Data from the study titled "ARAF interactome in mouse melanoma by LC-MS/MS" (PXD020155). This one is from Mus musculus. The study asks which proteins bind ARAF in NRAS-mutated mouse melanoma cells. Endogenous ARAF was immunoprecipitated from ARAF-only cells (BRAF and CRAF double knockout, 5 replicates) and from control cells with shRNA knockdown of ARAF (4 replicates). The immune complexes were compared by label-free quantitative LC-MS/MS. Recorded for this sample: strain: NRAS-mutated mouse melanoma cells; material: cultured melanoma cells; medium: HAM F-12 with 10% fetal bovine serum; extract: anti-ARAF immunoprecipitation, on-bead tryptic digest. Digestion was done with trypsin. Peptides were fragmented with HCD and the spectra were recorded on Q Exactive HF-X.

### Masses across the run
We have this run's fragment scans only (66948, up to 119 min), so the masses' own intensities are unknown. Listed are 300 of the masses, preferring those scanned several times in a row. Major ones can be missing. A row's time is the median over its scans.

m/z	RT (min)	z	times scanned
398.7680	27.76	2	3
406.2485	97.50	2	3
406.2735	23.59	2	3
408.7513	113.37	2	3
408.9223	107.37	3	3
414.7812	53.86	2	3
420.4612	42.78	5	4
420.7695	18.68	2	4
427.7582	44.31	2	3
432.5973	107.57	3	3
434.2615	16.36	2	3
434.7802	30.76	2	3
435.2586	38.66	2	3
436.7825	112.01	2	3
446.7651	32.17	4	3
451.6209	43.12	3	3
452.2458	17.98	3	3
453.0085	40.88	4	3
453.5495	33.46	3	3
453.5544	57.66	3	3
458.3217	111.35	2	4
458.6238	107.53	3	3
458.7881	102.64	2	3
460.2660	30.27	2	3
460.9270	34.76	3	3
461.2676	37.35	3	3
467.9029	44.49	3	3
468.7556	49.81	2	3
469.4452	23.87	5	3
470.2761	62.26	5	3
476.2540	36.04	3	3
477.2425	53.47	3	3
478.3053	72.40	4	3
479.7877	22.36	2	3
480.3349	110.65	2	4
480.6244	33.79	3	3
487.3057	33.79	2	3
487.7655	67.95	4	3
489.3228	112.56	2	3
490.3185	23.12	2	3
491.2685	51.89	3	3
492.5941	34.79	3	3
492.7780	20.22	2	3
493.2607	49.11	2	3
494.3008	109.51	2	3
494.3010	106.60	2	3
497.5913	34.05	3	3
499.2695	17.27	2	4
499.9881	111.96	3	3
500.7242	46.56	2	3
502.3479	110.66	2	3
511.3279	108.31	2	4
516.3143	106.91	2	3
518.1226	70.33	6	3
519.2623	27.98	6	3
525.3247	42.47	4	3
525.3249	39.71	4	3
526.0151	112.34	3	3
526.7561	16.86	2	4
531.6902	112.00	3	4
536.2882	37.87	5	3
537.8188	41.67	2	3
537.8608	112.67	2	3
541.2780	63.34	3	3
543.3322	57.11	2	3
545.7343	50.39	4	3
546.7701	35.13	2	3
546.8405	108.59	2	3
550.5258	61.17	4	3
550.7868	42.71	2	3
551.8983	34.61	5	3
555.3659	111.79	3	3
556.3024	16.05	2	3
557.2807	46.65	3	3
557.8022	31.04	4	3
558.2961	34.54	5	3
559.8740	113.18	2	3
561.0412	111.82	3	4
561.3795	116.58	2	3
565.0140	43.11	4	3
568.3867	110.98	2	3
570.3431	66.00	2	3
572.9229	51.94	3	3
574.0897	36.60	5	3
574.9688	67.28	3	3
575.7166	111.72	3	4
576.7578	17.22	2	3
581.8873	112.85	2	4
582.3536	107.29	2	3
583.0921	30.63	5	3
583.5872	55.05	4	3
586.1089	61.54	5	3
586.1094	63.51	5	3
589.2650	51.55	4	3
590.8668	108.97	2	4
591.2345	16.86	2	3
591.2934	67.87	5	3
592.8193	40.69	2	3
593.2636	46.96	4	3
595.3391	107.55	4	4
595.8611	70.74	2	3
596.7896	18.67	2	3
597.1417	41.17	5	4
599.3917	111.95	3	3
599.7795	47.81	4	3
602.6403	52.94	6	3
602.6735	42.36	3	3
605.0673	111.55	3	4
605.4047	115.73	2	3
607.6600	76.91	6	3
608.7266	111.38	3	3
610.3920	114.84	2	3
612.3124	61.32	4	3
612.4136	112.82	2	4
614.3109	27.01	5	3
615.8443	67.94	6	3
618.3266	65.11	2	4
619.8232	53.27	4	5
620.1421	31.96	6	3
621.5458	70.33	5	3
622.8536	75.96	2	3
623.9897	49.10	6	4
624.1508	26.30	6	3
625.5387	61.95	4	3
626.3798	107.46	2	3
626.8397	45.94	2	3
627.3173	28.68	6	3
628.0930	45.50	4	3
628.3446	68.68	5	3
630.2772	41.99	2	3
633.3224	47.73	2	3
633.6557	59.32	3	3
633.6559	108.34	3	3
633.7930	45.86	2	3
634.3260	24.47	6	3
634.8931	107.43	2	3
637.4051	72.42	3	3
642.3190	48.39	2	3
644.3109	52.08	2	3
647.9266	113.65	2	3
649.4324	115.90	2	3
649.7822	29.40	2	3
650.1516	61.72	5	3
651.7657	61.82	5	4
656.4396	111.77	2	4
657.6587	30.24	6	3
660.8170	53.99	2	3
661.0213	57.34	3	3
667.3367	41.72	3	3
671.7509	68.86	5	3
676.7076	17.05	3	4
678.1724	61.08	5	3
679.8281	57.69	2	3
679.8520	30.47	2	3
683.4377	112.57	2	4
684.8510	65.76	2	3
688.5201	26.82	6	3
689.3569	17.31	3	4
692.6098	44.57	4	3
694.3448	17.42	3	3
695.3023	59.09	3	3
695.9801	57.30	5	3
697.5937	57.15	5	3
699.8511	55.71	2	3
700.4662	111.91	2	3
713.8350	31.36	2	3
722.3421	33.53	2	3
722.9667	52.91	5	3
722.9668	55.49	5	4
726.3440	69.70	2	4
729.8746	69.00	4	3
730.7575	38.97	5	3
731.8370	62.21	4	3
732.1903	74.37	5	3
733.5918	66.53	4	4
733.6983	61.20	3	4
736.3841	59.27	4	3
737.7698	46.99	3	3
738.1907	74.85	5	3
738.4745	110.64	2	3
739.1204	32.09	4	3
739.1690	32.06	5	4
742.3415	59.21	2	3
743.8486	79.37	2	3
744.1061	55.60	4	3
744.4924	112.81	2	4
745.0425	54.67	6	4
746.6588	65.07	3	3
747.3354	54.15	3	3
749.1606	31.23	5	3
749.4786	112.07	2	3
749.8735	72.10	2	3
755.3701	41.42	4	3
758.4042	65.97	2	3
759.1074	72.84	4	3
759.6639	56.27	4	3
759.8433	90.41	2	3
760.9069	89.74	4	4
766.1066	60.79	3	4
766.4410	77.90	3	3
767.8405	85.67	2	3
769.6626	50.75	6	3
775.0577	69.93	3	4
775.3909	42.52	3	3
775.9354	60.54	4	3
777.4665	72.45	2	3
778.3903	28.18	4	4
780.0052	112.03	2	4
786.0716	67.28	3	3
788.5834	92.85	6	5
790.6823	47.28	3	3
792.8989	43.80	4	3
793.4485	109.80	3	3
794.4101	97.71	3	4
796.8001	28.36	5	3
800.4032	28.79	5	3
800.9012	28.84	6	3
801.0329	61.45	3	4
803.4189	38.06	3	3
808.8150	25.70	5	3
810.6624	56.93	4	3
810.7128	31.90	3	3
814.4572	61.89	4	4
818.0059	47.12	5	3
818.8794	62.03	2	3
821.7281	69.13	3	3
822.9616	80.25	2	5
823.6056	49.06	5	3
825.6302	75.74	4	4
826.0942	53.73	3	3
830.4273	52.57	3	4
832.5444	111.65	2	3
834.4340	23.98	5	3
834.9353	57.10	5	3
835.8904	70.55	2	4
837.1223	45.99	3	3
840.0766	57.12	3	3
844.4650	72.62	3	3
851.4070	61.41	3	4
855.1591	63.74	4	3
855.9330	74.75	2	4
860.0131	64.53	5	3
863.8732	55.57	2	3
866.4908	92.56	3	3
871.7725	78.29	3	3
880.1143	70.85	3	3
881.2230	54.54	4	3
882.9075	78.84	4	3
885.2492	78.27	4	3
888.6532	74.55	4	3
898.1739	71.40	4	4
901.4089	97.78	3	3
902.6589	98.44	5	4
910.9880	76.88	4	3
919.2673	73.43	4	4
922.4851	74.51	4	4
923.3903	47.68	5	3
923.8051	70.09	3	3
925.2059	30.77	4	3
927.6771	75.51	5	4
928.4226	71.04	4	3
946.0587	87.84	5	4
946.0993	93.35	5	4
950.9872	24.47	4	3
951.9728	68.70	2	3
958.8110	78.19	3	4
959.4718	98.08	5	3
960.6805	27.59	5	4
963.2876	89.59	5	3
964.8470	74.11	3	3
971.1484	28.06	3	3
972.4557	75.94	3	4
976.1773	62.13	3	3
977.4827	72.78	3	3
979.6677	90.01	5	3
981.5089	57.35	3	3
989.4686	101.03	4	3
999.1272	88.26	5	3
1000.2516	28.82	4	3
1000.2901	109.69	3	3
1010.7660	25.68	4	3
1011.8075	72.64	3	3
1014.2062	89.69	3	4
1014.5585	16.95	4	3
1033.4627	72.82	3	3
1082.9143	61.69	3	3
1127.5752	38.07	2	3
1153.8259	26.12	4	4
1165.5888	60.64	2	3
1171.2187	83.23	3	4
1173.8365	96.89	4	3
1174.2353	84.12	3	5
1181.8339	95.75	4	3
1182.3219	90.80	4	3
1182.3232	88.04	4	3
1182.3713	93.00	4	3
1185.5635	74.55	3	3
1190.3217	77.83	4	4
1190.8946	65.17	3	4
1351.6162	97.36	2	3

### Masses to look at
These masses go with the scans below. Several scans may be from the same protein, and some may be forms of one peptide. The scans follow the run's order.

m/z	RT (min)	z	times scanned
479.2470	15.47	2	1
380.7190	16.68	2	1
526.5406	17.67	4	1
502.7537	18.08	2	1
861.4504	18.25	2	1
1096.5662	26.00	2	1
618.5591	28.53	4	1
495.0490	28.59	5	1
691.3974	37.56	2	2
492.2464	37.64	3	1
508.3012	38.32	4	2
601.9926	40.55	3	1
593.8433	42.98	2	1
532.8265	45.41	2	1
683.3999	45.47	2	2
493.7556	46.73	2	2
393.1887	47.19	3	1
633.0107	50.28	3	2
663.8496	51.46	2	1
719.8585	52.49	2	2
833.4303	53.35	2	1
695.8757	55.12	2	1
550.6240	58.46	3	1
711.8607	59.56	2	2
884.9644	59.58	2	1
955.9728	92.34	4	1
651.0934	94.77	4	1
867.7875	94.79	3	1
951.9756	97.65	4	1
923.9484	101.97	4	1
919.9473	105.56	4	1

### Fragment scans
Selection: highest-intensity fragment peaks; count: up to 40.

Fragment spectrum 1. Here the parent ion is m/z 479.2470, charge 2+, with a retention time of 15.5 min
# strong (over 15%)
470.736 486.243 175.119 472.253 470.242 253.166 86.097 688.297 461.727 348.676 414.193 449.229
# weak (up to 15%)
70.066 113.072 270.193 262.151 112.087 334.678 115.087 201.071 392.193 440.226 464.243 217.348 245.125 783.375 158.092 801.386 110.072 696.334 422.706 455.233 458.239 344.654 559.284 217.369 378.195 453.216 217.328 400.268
Top hit: LRSDSHSR
Certainty: secure, 99%
Protein: E3 ubiquitin-protein ligase MYCBP2 (Mycbp2, Q7TPH6)
Fragment matches:
imm. L/I 86.097
imm. H 110.072
imm. R-NH3 112.087
y1-NH3 158.092
y1 175.119
y2-NH3 245.125
b2-NH3 253.166
y2 262.151
b2 270.193
y6++ 344.654
b6++ 348.676
b7++ 392.193
y7-NH3++ 414.193
y7++ 422.706
p-H2O++ 470.242
p-NH3++ 470.736
b4 472.253
y4 486.243
b5 559.284
y6 688.297
b7 783.375

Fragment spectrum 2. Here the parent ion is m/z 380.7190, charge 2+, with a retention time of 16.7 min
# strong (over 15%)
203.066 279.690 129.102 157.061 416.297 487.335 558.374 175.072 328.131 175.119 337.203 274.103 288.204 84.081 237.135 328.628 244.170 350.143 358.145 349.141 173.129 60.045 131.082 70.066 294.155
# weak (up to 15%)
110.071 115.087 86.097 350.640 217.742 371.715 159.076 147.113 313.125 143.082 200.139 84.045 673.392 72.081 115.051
Top hit: SDAAKLR
Certainty: probable, 95%
Protein: E3 ubiquitin-protein ligase MYCBP2 (Mycbp2, Q7TPH6)
Fragment matches:
a1 60.045
imm. K-NH3 84.081
imm. L/I 86.097
int AA-CO 115.087
int AA 143.082
a2 175.072
y1 175.119
int AK 200.139
b2 203.066
y4++ 244.170
b3 274.103
y5++ 279.690
y2 288.204
y6++ 337.203
p-H2O++ 371.715
y3 416.297
y4 487.335
y5 558.374
y6 673.392

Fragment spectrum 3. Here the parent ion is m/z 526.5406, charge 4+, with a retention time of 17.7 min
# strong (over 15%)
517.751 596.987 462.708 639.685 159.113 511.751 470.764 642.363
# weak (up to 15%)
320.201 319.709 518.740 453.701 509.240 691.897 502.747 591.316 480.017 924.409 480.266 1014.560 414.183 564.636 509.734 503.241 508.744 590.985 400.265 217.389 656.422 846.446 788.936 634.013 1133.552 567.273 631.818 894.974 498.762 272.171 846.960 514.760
Top hit: SVKPDGHVSRTPADQKKPR
Certainty: secure, 99%
Protein: E3 ubiquitin-protein ligase MYCBP2 (Mycbp2, Q7TPH6)
Fragment matches:
a2 159.113
y2 272.171
y5-NH3++ 320.201
y3 400.265
y17++++ 480.017
int HVSR 480.266
y15+++ 564.636
b6-NH3 567.273
y16+++ 596.987
y17+++ 639.685
y11++ 642.363
y5 656.422
y12++ 691.897
y14++ 788.936
y15++ 846.446
y16++ 894.974

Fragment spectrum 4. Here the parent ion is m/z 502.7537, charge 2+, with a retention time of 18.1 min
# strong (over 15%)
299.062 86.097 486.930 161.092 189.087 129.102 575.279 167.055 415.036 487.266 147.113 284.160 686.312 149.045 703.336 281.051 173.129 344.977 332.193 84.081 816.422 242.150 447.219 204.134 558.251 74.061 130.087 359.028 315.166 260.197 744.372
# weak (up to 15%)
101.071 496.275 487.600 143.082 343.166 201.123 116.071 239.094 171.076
Top hit: TSLQQDQGK
Certainty: secure, 99%
Protein: E3 ubiquitin-protein ligase MYCBP2 (Mycbp2, Q7TPH6)
Fragment matches:
a1 74.061
imm. K-NH3 84.081
imm. L/I 86.097
imm. Q 101.071
y1-H2O 129.102
y1-NH3 130.087
y1 147.113
a2 161.092
b2-H2O 171.076
int SL-CO 173.129
b2 189.087
int SL 201.123
y2 204.134
int LQ 242.150
b3-H2O 284.160
y3-NH3 315.166
y3 332.193
y6-H2O++ 343.166
y4 447.219
y5-NH3 558.251
y5 575.279
y6-NH3 686.312
y6 703.336
y7 816.422

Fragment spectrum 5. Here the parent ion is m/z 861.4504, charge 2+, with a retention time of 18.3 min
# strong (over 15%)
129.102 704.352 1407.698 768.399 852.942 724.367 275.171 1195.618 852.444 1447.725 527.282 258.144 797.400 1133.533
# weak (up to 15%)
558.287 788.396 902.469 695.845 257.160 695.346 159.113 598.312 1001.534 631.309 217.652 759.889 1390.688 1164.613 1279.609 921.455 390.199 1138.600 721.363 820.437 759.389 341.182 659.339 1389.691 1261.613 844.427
Compared with scan 3, the neutral mass is about 381.25 Da lighter. Moved by the same mass, divided by the ion's charge: scan 3's y5 to 275.171 (y2 here), y14++ to 598.312 (y11++ here), y16++ to 704.352 (y13++ here).
Top hit: SVKPDGHVSRTPADQK
Certainty: secure, 99%
Protein: E3 ubiquitin-protein ligase MYCBP2 (Mycbp2, Q7TPH6)
Fragment matches:
y1-H2O 129.102
a2 159.113
y2-H2O 257.160
y2-NH3 258.144
y2 275.171
int KPD 341.182
y3 390.199
b5 527.282
y5 558.287
y11++ 598.312
y6 659.339
y13-H2O++ 695.346
y13-NH3++ 695.845
y13++ 704.352
b7 721.363
b14++ 724.367
y14-H2O++ 759.389
y14-NH3++ 759.889
y14++ 768.399
b15++ 788.396
b8 820.437
p-H2O++ 852.444
p-NH3++ 852.942
y8 902.469
y9 1001.534
y10 1138.600
b11 1164.613
y11 1195.618
y13-H2O 1389.691
y13-H2O iso1 1390.688
y13 1407.698
b14 1447.725

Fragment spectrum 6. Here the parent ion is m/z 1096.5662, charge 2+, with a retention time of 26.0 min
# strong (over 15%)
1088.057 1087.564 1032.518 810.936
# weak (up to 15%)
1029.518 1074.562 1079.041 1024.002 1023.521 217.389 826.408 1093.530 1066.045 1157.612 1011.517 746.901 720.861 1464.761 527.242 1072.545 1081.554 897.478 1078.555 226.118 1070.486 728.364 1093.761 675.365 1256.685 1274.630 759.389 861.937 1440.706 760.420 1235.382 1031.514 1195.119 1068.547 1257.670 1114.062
Top hit: QLQSDRGTISTSSRPVSTSGK
Certainty: probable, 90%
Protein: E3 ubiquitin-protein ligase MYCBP2 (Mycbp2, Q7TPH6)
Fragment matches:
y7 675.365
b6 728.364
b14++ 759.389
y16++ 810.936
b20++ 1023.521
y20++ 1032.518
b10-H2O 1068.547
p-H2O++ 1087.564
p-NH3++ 1088.057
b12 1274.630
y15 1464.761

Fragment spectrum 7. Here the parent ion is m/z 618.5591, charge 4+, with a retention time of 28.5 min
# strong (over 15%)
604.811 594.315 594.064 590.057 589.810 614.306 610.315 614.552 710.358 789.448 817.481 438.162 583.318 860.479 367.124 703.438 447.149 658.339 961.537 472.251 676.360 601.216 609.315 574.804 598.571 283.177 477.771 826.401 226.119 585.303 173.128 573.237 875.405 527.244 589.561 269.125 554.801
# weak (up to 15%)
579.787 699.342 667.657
Top hit: LRSDSHSRSLS[+79.9663]PNHNTLQTLK
Certainty: uncertain, 45%
Other contenders: LRSDS[+79.9663]HSRSLSPNHNTLQTLK (outside chance, 15%); LRSDSHSRS[+79.9663]LSPNHNTLQTLK (outside chance, 15%); LRSDSHS[+79.9663]RSLSPNHNTLQTLK (outside chance, 10%)
Same sequence; the site is what is uncertain.
Protein: E3 ubiquitin-protein ligase MYCBP2 (Mycbp2, Q7TPH6)
Fragment matches (first sequence):
b4 472.251
y8++ 477.771
y10-NH3++ 574.804
y10++ 583.318
p-H3PO4++++ 594.064
p-H3PO4++++ iso1 594.315
b11-H3PO4++ 604.811
p-NH3++++ 614.306
p-NH3++++ iso1 614.552
y6 703.438
b13-H3PO4++ 710.358
y7 817.481

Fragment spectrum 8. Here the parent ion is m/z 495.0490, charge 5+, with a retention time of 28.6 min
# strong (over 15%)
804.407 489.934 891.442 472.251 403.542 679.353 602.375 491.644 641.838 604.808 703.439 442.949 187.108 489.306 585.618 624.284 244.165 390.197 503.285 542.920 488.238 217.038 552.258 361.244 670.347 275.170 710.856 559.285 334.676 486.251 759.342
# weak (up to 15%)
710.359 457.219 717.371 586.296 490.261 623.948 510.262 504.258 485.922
Top hit: LRSDSHSRSLS[+79.9663]PNHNTLQTLK
Certainty: uncertain, 60%
Other contenders: LRSDSHSRS[+79.9663]LSPNHNTLQTLK (outside chance, 15%); LRSDSHS[+79.9663]RSLSPNHNTLQTLK (outside chance, 10%)
Same sequence; the site is what is uncertain.
Protein: E3 ubiquitin-protein ligase MYCBP2 (Mycbp2, Q7TPH6)
Fragment matches (first sequence):
y3 361.244
b4 472.251
y4 489.306
p-NH3^5 491.644
b14+++ 552.258
b5 559.285
b11-H3PO4++ 604.808
b16+++ 623.948
b16+++ iso1 624.284
y6 703.439
b13-H3PO4++ 710.359
b13-H3PO4++ iso1 710.856
b13++ 759.342

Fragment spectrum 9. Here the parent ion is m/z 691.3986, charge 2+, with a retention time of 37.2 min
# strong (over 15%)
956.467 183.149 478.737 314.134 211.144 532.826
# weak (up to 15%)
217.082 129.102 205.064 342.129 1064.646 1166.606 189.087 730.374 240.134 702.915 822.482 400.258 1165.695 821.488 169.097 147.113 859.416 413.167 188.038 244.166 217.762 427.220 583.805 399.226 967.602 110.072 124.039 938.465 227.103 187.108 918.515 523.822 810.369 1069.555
Top hit: GM[+15.9949]IPPGTQLVKPK
Certainty: probable, 90%
Protein: E3 ubiquitin-protein ligase MYCBP2 (Mycbp2, Q7TPH6)
Fragment matches:
y1-H2O 129.102
y1 147.113
b2 205.064
y2 244.166
y10-H2O++ 523.822
y10++ 532.826
y9 967.602
y10 1064.646
Looks chimeric with: SEPIPESNEGPVK (2+, m/z 691.84): b2 217.082, b3 314.134, y4 400.258, b4 427.220, y7 730.374, y8 859.416, y9 956.467, y10 1069.555, y11 1166.606

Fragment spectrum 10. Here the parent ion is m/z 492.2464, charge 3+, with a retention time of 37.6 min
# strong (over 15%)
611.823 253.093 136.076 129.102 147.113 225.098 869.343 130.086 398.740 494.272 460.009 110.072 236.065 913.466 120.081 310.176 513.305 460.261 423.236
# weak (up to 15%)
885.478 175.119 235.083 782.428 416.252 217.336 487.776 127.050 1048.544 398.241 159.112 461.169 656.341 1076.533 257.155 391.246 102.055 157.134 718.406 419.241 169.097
Top hit: DHPFLRGGPGMYK
Certainty: probable, 90%
Protein: E3 ubiquitin-protein ligase MYCBP2 (Mycbp2, Q7TPH6)
Fragment matches:
imm. H 110.072
imm. F 120.081
b2++ 127.050
y1-H2O 129.102
y1-NH3 130.086
imm. Y 136.076
y1 147.113
a2 225.098
b2-H2O 235.083
b2 253.093
y2 310.176
y11++ 611.823

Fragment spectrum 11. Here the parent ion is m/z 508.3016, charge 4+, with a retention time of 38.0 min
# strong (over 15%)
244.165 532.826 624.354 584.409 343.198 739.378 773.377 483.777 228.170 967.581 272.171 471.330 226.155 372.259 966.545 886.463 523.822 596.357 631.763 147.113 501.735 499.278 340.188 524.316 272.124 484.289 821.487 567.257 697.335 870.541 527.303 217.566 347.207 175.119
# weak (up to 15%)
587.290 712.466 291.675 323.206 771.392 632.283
Against scan 9, this peptide measures about 648.39 Da heavier. Shared peaks include that scan's y1, y2, y9 and y10++.
Top hit: VKDPPKGMIPPGTQLVKPK
Certainty: secure, 99%
Protein: E3 ubiquitin-protein ligase MYCBP2 (Mycbp2, Q7TPH6)
Fragment matches:
y1 147.113
y2-H2O 226.155
b2 228.170
y2 244.165
y9+++ 323.206
b3 343.198
y3 372.259
y4 471.330
b9++ 483.777
y10-H2O++ 523.822
y10-NH3++ 524.316
int PKGMI 527.303
y10++ 532.826
y5 584.409
b17+++ 596.357
int PPKGMI 624.354
y6 712.466
y8 870.541
b9 966.545
y9 967.581

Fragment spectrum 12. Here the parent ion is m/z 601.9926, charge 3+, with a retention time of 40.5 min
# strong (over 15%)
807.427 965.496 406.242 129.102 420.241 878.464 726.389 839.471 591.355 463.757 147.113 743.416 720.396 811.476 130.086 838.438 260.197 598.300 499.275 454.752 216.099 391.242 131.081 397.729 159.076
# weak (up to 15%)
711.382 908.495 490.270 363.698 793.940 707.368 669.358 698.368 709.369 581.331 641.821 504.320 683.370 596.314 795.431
Top hit: KPRGTEGLSASESLMLK
Certainty: secure, 99%
Protein: E3 ubiquitin-protein ligase MYCBP2 (Mycbp2, Q7TPH6)
Fragment matches:
y1-H2O 129.102
y1-NH3 130.086
int GT-CO 131.081
y1 147.113
int GT 159.076
y2 260.197
b7++ 363.698
y3 391.242
b8++ 420.241
b9-H2O++ 454.752
b9++ 463.757
b10-H2O++ 490.270
b10++ 499.275
y4 504.320
y5 591.355
p-NH3+++ 596.314
b13-H2O++ 641.821
b14-H2O++ 698.368
b14++ 707.368
b7-NH3 709.369
y6 720.396
b7 726.389
y7 807.427
a8 811.476
y16++ 838.438
b8 839.471
y8 878.464
b9-H2O 908.495
y9 965.496

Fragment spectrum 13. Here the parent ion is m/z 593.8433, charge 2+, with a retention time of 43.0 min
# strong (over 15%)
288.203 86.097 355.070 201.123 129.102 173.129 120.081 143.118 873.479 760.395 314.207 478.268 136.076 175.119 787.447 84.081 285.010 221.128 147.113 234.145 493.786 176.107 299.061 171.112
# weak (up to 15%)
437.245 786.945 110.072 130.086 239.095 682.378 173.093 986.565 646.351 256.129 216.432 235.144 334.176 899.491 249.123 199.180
Top hit: SLILNKDDIR
Certainty: secure, 99%
Protein: E3 ubiquitin-protein ligase MYCBP2 (Mycbp2, Q7TPH6)
Fragment matches:
imm. K-NH3 84.081
imm. L/I 86.097
a2 173.129
y1 175.119
b2 201.123
y2 288.203
b3 314.207
y7++ 437.245
y8++ 493.786
y5 646.351
y6 760.395
y7 873.479
b8 899.491
y8 986.565

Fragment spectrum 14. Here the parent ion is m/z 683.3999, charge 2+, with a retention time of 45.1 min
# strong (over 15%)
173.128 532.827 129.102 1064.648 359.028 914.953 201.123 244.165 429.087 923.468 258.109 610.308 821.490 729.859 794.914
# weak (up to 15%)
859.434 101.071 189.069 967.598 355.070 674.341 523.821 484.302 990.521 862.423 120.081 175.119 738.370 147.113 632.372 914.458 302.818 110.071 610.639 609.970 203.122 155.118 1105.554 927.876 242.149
Relative to scan 9, the neutral mass is about 16.00 Da lighter. Recurring here: scan 9's y1, y2, y9, y10 and y10++. Shifted by that mass: scan 9's b2 to 189.069.
Top hit: GMIPPGTQLVKPK
Certainty: probable, 90%
Protein: E3 ubiquitin-protein ligase MYCBP2 (Mycbp2, Q7TPH6)
Fragment matches:
imm. Q 101.071
y1-H2O 129.102
y1 147.113
b2 189.069
y2 244.165
y9++ 484.302
y10-H2O++ 523.821
y10++ 532.827
y9 967.598
y10 1064.648
Looks chimeric with: SIQEIQELDKDDESLRK (3+, m/z 682.68): b2 201.123, y5 632.372, y7 862.423, y8 990.521, y9 1105.554

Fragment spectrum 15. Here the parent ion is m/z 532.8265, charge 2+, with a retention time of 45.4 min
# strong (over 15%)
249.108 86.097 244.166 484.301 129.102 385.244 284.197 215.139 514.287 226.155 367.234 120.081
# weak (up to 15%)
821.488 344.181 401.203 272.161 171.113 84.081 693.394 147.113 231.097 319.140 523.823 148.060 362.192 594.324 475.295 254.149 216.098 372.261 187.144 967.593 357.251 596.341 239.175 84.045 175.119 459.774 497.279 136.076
Against scan 14, this peptide measures about 301.15 Da lighter. The peaks in common include that scan's y1, y2, y9 and y9++.
Top hit: PPGTQLVKPK
Certainty: secure, 99%
Protein: E3 ubiquitin-protein ligase MYCBP2 (Mycbp2, Q7TPH6)
Fragment matches:
imm. Q-NH3 84.045
imm. K-NH3 84.081
imm. L/I 86.097
y1-H2O 129.102
y1 147.113
y2-H2O 226.155
y2 244.166
y5-NH3++ 284.197
y3 372.261
b9++ 459.774
y9-H2O++ 475.295
y9++ 484.301
p-H2O++ 523.823
b6 594.324
int PGTQLV 596.341
b7 693.394
b8 821.488
y9 967.593

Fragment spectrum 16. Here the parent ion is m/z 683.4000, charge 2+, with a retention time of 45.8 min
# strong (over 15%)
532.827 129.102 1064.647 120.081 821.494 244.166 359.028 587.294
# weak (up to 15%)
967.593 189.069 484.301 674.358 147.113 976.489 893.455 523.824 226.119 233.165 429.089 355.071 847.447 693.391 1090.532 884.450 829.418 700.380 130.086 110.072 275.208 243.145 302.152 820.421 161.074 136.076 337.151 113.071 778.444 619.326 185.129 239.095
The same precursor as scan 14. The peaks in common include scan 14's b2, y1, y2, y9, y9++, y10 and y10++.
Top hit: GMIPPGTQLVKPK
Certainty: probable, 90%
Protein: E3 ubiquitin-protein ligase MYCBP2 (Mycbp2, Q7TPH6)
Fragment matches:
y1-H2O 129.102
y1-NH3 130.086
y1 147.113
a2 161.074
b2 189.069
y2 244.166
b3 302.152
y9++ 484.301
y10-H2O++ 523.824
y10++ 532.827
y9 967.593
y10 1064.647
Looks chimeric with: RAPFDLFENKK (2+, m/z 682.87): y2 275.208, b5 587.294, b6 700.380, y6 778.444, b7 847.447, b8 976.489, b9 1090.532

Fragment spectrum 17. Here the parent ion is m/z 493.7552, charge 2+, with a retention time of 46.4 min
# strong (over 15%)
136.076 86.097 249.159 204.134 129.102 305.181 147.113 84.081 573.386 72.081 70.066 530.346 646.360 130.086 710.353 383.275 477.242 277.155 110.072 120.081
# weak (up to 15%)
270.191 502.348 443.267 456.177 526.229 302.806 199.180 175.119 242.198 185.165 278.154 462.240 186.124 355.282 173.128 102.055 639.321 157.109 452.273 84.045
Top hit: YIAITM[+15.9949]MK
Certainty: probable, 95%
Other contenders: YIAITMM[+15.9949]K (outside chance, 5%)
Same sequence; the site is what is uncertain.
Protein: E3 ubiquitin-protein ligase MYCBP2 (Mycbp2, Q7TPH6)
Fragment matches (first sequence):
imm. K-NH3 84.081
imm. L/I 86.097
y1-H2O 129.102
y1-NH3 130.086
imm. Y 136.076
y1 147.113
a2 249.159
b2 277.155
y2 278.154
b4-H2O 443.267
y4-CH4SO 462.240
y5 639.321
y6-CH4SO 646.360
y6 710.353

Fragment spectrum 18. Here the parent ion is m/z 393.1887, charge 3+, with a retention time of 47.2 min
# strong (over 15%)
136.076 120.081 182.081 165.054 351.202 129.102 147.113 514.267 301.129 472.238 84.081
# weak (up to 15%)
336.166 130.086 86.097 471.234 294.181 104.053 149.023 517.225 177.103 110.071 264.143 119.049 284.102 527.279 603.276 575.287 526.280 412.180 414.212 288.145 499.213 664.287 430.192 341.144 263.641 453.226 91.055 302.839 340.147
Top hit: DDKASFYGFK
Certainty: secure, 99%
Protein: E3 ubiquitin-protein ligase MYCBP2 (Mycbp2, Q7TPH6)
Fragment matches:
imm. K-NH3 84.081
imm. F 120.081
y1-H2O 129.102
y1-NH3 130.086
imm. Y 136.076
y1 147.113
y2 294.181
b3-H2O 341.144
y3 351.202
b4-H2O 412.180
b4 430.192
b5-H2O 499.213
y4 514.267
b5 517.225
b6 664.287

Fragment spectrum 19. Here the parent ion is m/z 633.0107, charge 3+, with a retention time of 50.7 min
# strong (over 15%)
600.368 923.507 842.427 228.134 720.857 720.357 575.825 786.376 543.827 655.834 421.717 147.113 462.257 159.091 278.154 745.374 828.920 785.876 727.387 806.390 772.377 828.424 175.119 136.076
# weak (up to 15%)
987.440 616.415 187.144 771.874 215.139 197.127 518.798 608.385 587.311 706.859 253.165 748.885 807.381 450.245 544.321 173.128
Top hit: LTSVHENLNSWVELKK
Certainty: probable, 90%
Protein: E3 ubiquitin-protein ligase MYCBP2 (Mycbp2, Q7TPH6)
Fragment matches:
y1 147.113
imm. W 159.091
a2 187.144
b2-H2O 197.127
b2 215.139
y5 616.415
y12++ 748.885

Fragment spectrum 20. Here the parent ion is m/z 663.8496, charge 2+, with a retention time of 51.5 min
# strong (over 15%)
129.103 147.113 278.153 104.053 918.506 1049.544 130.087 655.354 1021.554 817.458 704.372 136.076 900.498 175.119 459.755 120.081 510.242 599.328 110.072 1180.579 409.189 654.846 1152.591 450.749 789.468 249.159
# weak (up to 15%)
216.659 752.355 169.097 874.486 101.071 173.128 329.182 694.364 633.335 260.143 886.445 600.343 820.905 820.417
Top hit: EARYIAITMMK
Certainty: secure, 99%
Protein: E3 ubiquitin-protein ligase MYCBP2 (Mycbp2, Q7TPH6)
Fragment matches:
imm. M 104.053
y1-H2O 129.103
y1-NH3 130.087
imm. Y 136.076
y1 147.113
y2-H2O 260.143
y2 278.153
y3 409.189
b8-H2O++ 450.749
b8++ 459.755
y4 510.242
y10++ 599.328
b5 633.335
p-H2O++ 654.846
y6 694.364
b6 704.372
b7 817.458
b8-H2O 900.498
b8 918.506
a9 1021.554
b9 1049.544
a10 1152.591
b10 1180.579

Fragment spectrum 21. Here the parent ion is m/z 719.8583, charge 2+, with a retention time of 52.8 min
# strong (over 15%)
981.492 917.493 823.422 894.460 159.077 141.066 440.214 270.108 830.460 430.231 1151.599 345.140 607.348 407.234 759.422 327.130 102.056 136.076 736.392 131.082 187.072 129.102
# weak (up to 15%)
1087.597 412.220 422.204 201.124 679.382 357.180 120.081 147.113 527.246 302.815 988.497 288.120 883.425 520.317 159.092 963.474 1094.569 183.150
Top hit: GTEGLSASESLM[+15.9949]LK
Certainty: secure, 99%
Protein: E3 ubiquitin-protein ligase MYCBP2 (Mycbp2, Q7TPH6)
Fragment matches:
imm. E 102.056
y1-H2O 129.102
a2 131.082
b2-H2O 141.066
y1 147.113
b2 159.077
int EG 187.072
int LS 201.124
b3-H2O 270.108
b3 288.120
b4-H2O 327.130
b4 345.140
y3 407.234
b5-H2O 440.214
y4 520.317
b6-H2O 527.246
y5 607.348
y6 736.392
y7-CH4SO 759.422
y7 823.422
y8-CH4SO 830.460
y8 894.460
y9-CH4SO 917.493
y9-H2O 963.474
y9 981.492
y11-CH4SO 1087.597
y10 1094.569
y11 1151.599

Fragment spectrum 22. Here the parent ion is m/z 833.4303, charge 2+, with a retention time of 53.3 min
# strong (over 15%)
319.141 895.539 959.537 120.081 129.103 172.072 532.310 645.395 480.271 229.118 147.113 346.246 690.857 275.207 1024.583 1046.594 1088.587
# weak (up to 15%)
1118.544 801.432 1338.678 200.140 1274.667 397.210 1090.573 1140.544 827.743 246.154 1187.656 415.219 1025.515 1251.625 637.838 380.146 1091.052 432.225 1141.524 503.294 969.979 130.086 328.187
Top hit: LDVSYEPM[+15.9949]IVKEAR
Certainty: secure, 99%
Protein: E3 ubiquitin-protein ligase MYCBP2 (Mycbp2, Q7TPH6)
Fragment matches:
b2 229.118
y2 246.154
b3 328.187
int SYE 380.146
b4-H2O 397.210
b4 415.219
y8++ 480.271
y4 503.294
p-CH4SO++ 801.432
y8-CH4SO 895.539
y8 959.537
y9-CH4SO 1024.583
y9 1088.587
y11-CH4SO 1274.667
y11 1338.678

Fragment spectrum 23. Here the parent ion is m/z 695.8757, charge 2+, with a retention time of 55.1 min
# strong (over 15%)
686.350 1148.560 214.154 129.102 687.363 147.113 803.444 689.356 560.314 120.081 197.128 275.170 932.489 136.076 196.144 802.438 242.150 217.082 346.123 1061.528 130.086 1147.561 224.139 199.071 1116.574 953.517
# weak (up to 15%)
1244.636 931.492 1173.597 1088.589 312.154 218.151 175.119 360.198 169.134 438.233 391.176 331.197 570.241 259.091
Top hit: PVRTIQNSGYGAK
Certainty: probable, 90%
Protein: E3 ubiquitin-protein ligase MYCBP2 (Mycbp2, Q7TPH6)
Fragment matches:
y1-H2O 129.102
y1-NH3 130.086
imm. Y 136.076
y1 147.113
a2 169.134
b2 197.128
y2 218.151
y3 275.170
y4 438.233
p-NH3++ 687.363
b9 953.517
a10 1088.589
b10 1116.574
b11 1173.597
b12 1244.636

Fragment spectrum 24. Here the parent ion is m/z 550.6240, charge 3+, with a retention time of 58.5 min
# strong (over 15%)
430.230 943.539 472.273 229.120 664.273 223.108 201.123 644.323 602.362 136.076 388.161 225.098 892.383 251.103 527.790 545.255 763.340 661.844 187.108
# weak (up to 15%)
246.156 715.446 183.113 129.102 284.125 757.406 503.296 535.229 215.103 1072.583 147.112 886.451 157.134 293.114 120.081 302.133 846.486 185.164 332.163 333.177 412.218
Compared with scan 22, this peptide measures about 16.00 Da lighter. The peaks in common include scan 22's b2, y2 and y4. Moved by the same mass, divided by the ion's charge: scan 22's y8 to 943.539, y8++ to 472.273, y9 to 1072.583.
Top hit: LDVSYEPMIVKEAR
Certainty: secure, 99%
Protein: E3 ubiquitin-protein ligase MYCBP2 (Mycbp2, Q7TPH6)
Fragment matches:
imm. Y 136.076
int VS 187.108
a2 201.123
int DV 215.103
int SY-CO 223.108
b2 229.120
y2 246.156
int SY 251.103
int DVS-H2O 284.125
int YE 293.114
int DVS 302.133
y8++ 472.273
y4 503.296
y9-H2O++ 527.790
y5 602.362
y11++ 661.844
y6 715.446
y7 846.486
y8 943.539
y9 1072.583
Looks chimeric with: SHYFEVEIVDPGEK (3+, m/z 550.27): y1 147.112, b2 225.098, y3 333.177, b3 388.161, y4 430.230, b4 535.229, y5 545.255, y6 644.323, b5 664.273, y7 757.406, b6 763.340, y8 886.451, b7 892.383

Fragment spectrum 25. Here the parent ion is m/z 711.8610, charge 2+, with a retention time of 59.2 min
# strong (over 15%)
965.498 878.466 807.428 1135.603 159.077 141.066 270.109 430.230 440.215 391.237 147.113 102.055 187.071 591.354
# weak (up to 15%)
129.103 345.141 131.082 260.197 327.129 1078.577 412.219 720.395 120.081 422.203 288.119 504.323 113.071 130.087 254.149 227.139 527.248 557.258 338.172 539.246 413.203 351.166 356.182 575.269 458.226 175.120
Compared with scan 21, the neutral mass is about 15.99 Da lighter. Recurring here: scan 21's b2, b3, b4 and y1. Moved by the same mass: scan 21's y3 to 391.237, y4 to 504.323, y5 to 591.354, y6 to 720.395, y7 to 807.428.
Top hit: GTEGLSASESLMLK
Certainty: secure, 99%
Protein: E3 ubiquitin-protein ligase MYCBP2 (Mycbp2, Q7TPH6)
Fragment matches:
imm. E 102.055
y1-H2O 129.103
y1-NH3 130.087
a2 131.082
b2-H2O 141.066
y1 147.113
b2 159.077
int EG 187.071
y2 260.197
b3-H2O 270.109
b3 288.119
b4-H2O 327.129
b4 345.141
y3 391.237
a5 430.230
b5-H2O 440.215
b5 458.226
y4 504.323
b6-H2O 527.248
y5 591.354
y6 720.395
y7 807.428
y8 878.466
y9 965.498
y10 1078.577
y11 1135.603

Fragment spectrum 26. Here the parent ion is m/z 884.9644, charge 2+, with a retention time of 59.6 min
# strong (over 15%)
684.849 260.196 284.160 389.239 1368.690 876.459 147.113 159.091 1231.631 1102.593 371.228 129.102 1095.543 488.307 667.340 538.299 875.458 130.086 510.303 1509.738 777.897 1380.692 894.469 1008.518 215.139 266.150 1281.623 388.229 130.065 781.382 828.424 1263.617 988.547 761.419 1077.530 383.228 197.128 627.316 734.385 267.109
Compared with scan 19, this peptide measures about 128.10 Da lighter. The peaks in common include that scan's b2 and y1. Moved by the same mass, divided by the ion's charge: that scan's y5 to 488.307 (y4 here), y12++ to 684.849 (y11++ here).
Top hit: LTSVHENLNSWVELK
Certainty: secure, 99%
Protein: E3 ubiquitin-protein ligase MYCBP2 (Mycbp2, Q7TPH6)
Fragment matches:
y1-H2O 129.102
y1-NH3 130.086
y1 147.113
imm. W 159.091
b2-H2O 197.128
b2 215.139
y2 260.196
int HE 267.109
b3-H2O 284.160
y3-H2O 371.228
b4-H2O 383.228
y3 389.239
y4 488.307
a5 510.303
b5 538.299
b6 667.340
y11++ 684.849
y12++ 734.385
y6 761.419
y13++ 777.897
b7 781.382
y14++ 828.424
y7 875.458
p-NH3++ 876.459
b8 894.469
y8 988.547
b9 1008.518
b10-H2O 1077.530
b10 1095.543
y9 1102.593
y10 1231.631
b11-H2O 1263.617
b11 1281.623
y11 1368.690
b12 1380.692
b13 1509.738

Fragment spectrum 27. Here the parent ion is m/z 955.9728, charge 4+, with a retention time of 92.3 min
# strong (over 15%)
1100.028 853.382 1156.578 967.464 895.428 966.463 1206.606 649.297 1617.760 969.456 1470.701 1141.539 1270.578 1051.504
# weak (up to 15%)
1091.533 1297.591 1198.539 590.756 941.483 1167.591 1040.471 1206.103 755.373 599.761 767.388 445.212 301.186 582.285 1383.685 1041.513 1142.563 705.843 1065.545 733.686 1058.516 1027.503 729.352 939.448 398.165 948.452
Top hit: KYSGSSGWPTM[+15.9949]VLVLPGNEALFSLETASDYVKDDK
Certainty: probable, 90%
Protein: E3 ubiquitin-protein ligase MYCBP2 (Mycbp2, Q7TPH6)
Fragment matches:
int PGNE 398.165
int PTM[+15.9949]V 445.212
int PGNEAL 582.285
b11-H2O++ 590.756
b11++ 599.761
b12++ 649.297
b13++ 705.843
y20+++ 733.686
b14++ 755.373
y6 767.388
b8 853.382
y8 969.456
y20-NH3++ 1091.533
y20++ 1100.028
y10 1141.539
y21++ 1156.578
b22-NH3++ 1167.591
b11 1198.539
y22++ 1206.103
y22++ iso1 1206.606
y11 1270.578
b12 1297.591
y12 1383.685
y13 1470.701
y14 1617.760

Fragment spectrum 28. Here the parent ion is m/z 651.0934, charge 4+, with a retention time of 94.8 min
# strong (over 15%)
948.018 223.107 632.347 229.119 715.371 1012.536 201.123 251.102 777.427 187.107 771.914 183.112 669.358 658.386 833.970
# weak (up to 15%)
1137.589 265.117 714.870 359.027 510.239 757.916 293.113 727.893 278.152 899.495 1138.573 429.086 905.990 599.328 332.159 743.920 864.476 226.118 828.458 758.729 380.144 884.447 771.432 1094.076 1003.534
Relative to scan 24, this peptide measures about 951.49 Da heavier. The peaks in common include scan 24's b2. Shifted by that mass, divided by the ion's charge: scan 24's y8++ to 948.018 (y16++ here), y11++ to 1137.589 (y19++ here).
Top hit: LDVSYEPMIVKEARYIAITMMK
Certainty: secure, 99%
Protein: E3 ubiquitin-protein ligase MYCBP2 (Mycbp2, Q7TPH6)
Fragment matches:
int VS 187.107
a2 201.123
int SY-CO 223.107
b2 229.119
int SY 251.102
int YE-CO 265.117
y2 278.152
int YE 293.113
int SYE 380.144
y4 510.239
y10++ 599.328
y16+++ 632.347
y12++ 727.893
y19+++ 758.729
y13++ 777.427
y14++ 833.970
y15++ 899.495
y16++ 948.018
y17-H2O++ 1003.534
y17++ 1012.536
y18++ 1094.076
y19++ 1137.589

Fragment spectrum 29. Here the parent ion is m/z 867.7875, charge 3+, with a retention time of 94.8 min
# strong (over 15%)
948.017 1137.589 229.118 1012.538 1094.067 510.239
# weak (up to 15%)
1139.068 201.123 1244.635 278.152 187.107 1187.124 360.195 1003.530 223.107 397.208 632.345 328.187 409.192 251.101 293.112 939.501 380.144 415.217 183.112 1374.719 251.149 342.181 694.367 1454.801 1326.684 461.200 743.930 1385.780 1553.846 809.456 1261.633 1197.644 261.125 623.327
The same neutral mass as scan 28, at another charge and at about the same time. Recurring here: scan 28's b2, y2, y4, y16++, y17++, y18++ and y19++.
Top hit: LDVSYEPMIVKEARYIAITMMK
Certainty: secure, 99%
Protein: E3 ubiquitin-protein ligase MYCBP2 (Mycbp2, Q7TPH6)
Fragment matches:
int VS 187.107
a2 201.123
int SY-CO 223.107
b2 229.118
int SY 251.101
y2-NH3 261.125
y2 278.152
int YE 293.112
b3 328.187
int PMI 342.181
int SYE 380.144
b4-H2O 397.208
y3 409.192
b4 415.217
y4 510.239
y5 623.327
y6 694.367
y16-NH3++ 939.501
y16++ 948.017
y17-H2O++ 1003.530
y17++ 1012.538
y18++ 1094.067
y19++ 1137.589
y20++ 1187.124
y10 1197.644
y21++ 1244.635
y11 1326.684
y12 1454.801
y13 1553.846

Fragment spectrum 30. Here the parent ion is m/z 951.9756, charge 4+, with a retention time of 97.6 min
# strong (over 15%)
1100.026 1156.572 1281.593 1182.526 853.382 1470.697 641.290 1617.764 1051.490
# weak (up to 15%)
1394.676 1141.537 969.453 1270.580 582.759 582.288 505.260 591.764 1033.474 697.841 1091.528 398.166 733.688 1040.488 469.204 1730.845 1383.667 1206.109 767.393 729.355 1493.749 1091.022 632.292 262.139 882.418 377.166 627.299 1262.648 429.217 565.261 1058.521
Against scan 27, the neutral mass is about 15.99 Da lighter. Recurring here: that scan's y11, y12, y13, y14, y20++, y20+++, y21++ and y22++. Shifted by that mass, divided by the ion's charge: that scan's b11 to 1182.526, b11++ to 591.764, b12 to 1281.593, b13++ to 697.841.
Top hit: KYSGSSGWPTMVLVLPGNEALFSLETASDYVKDDK
Certainty: secure, 99%
Protein: E3 ubiquitin-protein ligase MYCBP2 (Mycbp2, Q7TPH6)
Fragment matches:
y2 262.139
y3 377.166
int PGNE 398.166
int PTMV 429.217
int PGNEA 469.204
y4 505.260
int PGNEAL 582.288
b11-H2O++ 582.759
b11++ 591.764
b12-H2O++ 632.292
b13++ 697.841
y20+++ 733.688
y6 767.393
b8 853.382
y7 882.418
y8 969.453
b10-H2O 1033.474
y9 1040.488
b10 1051.490
y20-H2O++ 1091.022
y20-H2O++ iso1 1091.528
y20++ 1100.026
y10 1141.537
y21++ 1156.572
b11 1182.526
y22++ 1206.109
y23++ 1262.648
y11 1270.580
b12 1281.593
y12 1383.667
b13 1394.676
y13 1470.697
b14 1493.749
y14 1617.764
y15 1730.845

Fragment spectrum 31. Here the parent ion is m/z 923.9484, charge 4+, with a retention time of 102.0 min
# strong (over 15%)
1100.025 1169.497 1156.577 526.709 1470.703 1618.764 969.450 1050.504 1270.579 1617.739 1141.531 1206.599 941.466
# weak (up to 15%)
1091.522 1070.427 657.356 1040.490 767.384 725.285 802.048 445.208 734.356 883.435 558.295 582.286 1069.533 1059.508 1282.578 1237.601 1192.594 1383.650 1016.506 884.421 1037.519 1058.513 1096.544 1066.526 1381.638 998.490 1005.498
Against scan 27, the neutral mass is about 128.10 Da lighter. Recurring here: scan 27's y6, y8, y10, y11, y13, y14, y20++ and y21++. Shifted by that mass: that scan's b8 to 725.285 (b7 here), b11 to 1070.427 (b10 here), b12 to 1169.497 (b11 here).
Top hit: YSGSSGWPTM[+15.9949]VLVLPGNEALFSLETASDYVKDDK
Certainty: probable, 90%
Protein: E3 ubiquitin-protein ligase MYCBP2 (Mycbp2, Q7TPH6)
Fragment matches:
int PTM[+15.9949]V 445.208
int PTM[+15.9949]VL 558.295
int PGNEAL 582.286
b7 725.285
y6 767.384
y8 969.450
y9 1040.490
b10 1070.427
y20-NH3++ 1091.522
y20++ 1100.025
y10 1141.531
y21++ 1156.577
b11 1169.497
y11 1270.579
b12 1282.578
b13 1381.638
y12 1383.650
y13 1470.703
y14 1617.739

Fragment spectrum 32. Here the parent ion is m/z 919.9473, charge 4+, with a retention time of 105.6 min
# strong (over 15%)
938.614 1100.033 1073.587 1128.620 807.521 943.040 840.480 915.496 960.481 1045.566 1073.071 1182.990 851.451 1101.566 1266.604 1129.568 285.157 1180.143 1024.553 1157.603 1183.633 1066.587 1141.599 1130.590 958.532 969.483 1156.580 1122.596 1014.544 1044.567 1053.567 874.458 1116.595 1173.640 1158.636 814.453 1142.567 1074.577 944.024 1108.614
Top hit: YSGSSGWPTMVLVLPGNEALFSLETASDYVKDDK
Certainty: uncertain, 60%
Protein: E3 ubiquitin-protein ligase MYCBP2 (Mycbp2, Q7TPH6), if the peptide is right
Fragment matches:
y20++ 1100.033
y21++ 1156.580
b12 1266.604

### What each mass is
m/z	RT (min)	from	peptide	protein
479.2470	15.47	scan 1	LRSDSHSR	Mycbp2
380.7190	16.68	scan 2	SDAAKLR	Mycbp2
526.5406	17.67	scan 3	SVKPDGHVSRTPADQKKPR	Mycbp2
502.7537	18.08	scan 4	TSLQQDQGK	Mycbp2
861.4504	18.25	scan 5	SVKPDGHVSRTPADQK	Mycbp2
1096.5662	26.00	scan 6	QLQSDRGTISTSSRPVSTSGK	Mycbp2
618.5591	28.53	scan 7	LRSDSHSRSLS[+79.9663]PNHNTLQTLK (site uncertain)	Mycbp2
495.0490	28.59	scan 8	LRSDSHSRSLS[+79.9663]PNHNTLQTLK (site uncertain)	Mycbp2
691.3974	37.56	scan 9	GM[+15.9949]IPPGTQLVKPK	Mycbp2
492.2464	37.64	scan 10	DHPFLRGGPGMYK	Mycbp2
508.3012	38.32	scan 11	VKDPPKGMIPPGTQLVKPK	Mycbp2
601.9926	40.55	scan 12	KPRGTEGLSASESLMLK	Mycbp2
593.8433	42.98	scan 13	SLILNKDDIR	Mycbp2
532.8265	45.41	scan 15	PPGTQLVKPK	Mycbp2
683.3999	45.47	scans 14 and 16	GMIPPGTQLVKPK	Mycbp2
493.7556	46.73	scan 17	YIAITM[+15.9949]MK (site uncertain)	Mycbp2
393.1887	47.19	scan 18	DDKASFYGFK	Mycbp2
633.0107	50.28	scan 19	LTSVHENLNSWVELKK	Mycbp2
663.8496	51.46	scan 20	EARYIAITMMK	Mycbp2
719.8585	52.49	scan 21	GTEGLSASESLM[+15.9949]LK	Mycbp2
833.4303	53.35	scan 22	LDVSYEPM[+15.9949]IVKEAR	Mycbp2
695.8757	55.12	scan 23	PVRTIQNSGYGAK	Mycbp2
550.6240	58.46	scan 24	LDVSYEPMIVKEAR	Mycbp2
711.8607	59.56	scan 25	GTEGLSASESLMLK	Mycbp2
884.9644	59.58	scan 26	LTSVHENLNSWVELK	Mycbp2
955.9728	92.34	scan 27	KYSGSSGWPTM[+15.9949]VLVLPGNEALFSLETASDYVKDDK	Mycbp2
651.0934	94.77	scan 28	LDVSYEPMIVKEARYIAITMMK	Mycbp2
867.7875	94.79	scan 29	LDVSYEPMIVKEARYIAITMMK	Mycbp2
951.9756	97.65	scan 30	KYSGSSGWPTMVLVLPGNEALFSLETASDYVKDDK	Mycbp2
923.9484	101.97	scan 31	YSGSSGWPTM[+15.9949]VLVLPGNEALFSLETASDYVKDDK	Mycbp2
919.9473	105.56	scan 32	YSGSSGWPTMVLVLPGNEALFSLETASDYVKDDK (uncertain)	Mycbp2, if the peptide is right

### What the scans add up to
- Scans 1, 2, 3, 4, 5, 6, 7, 8, 9, 10, 11, 12, 13, 14, 15, 16, 17, 18, 19, 20, 21, 22, 23, 24, 25, 26, 27, 28, 29, 30 and 31: 24 peptides of E3 ubiquitin-protein ligase MYCBP2 (Mycbp2, Q7TPH6). These scans cover residues 2067-2136, 2268-2277, 2315-2323, 2351-2372, 2437-2455, 2600-2612, 2783-2803 and 2813-2871 of its 4749 residues. Scan 32 may belong here too.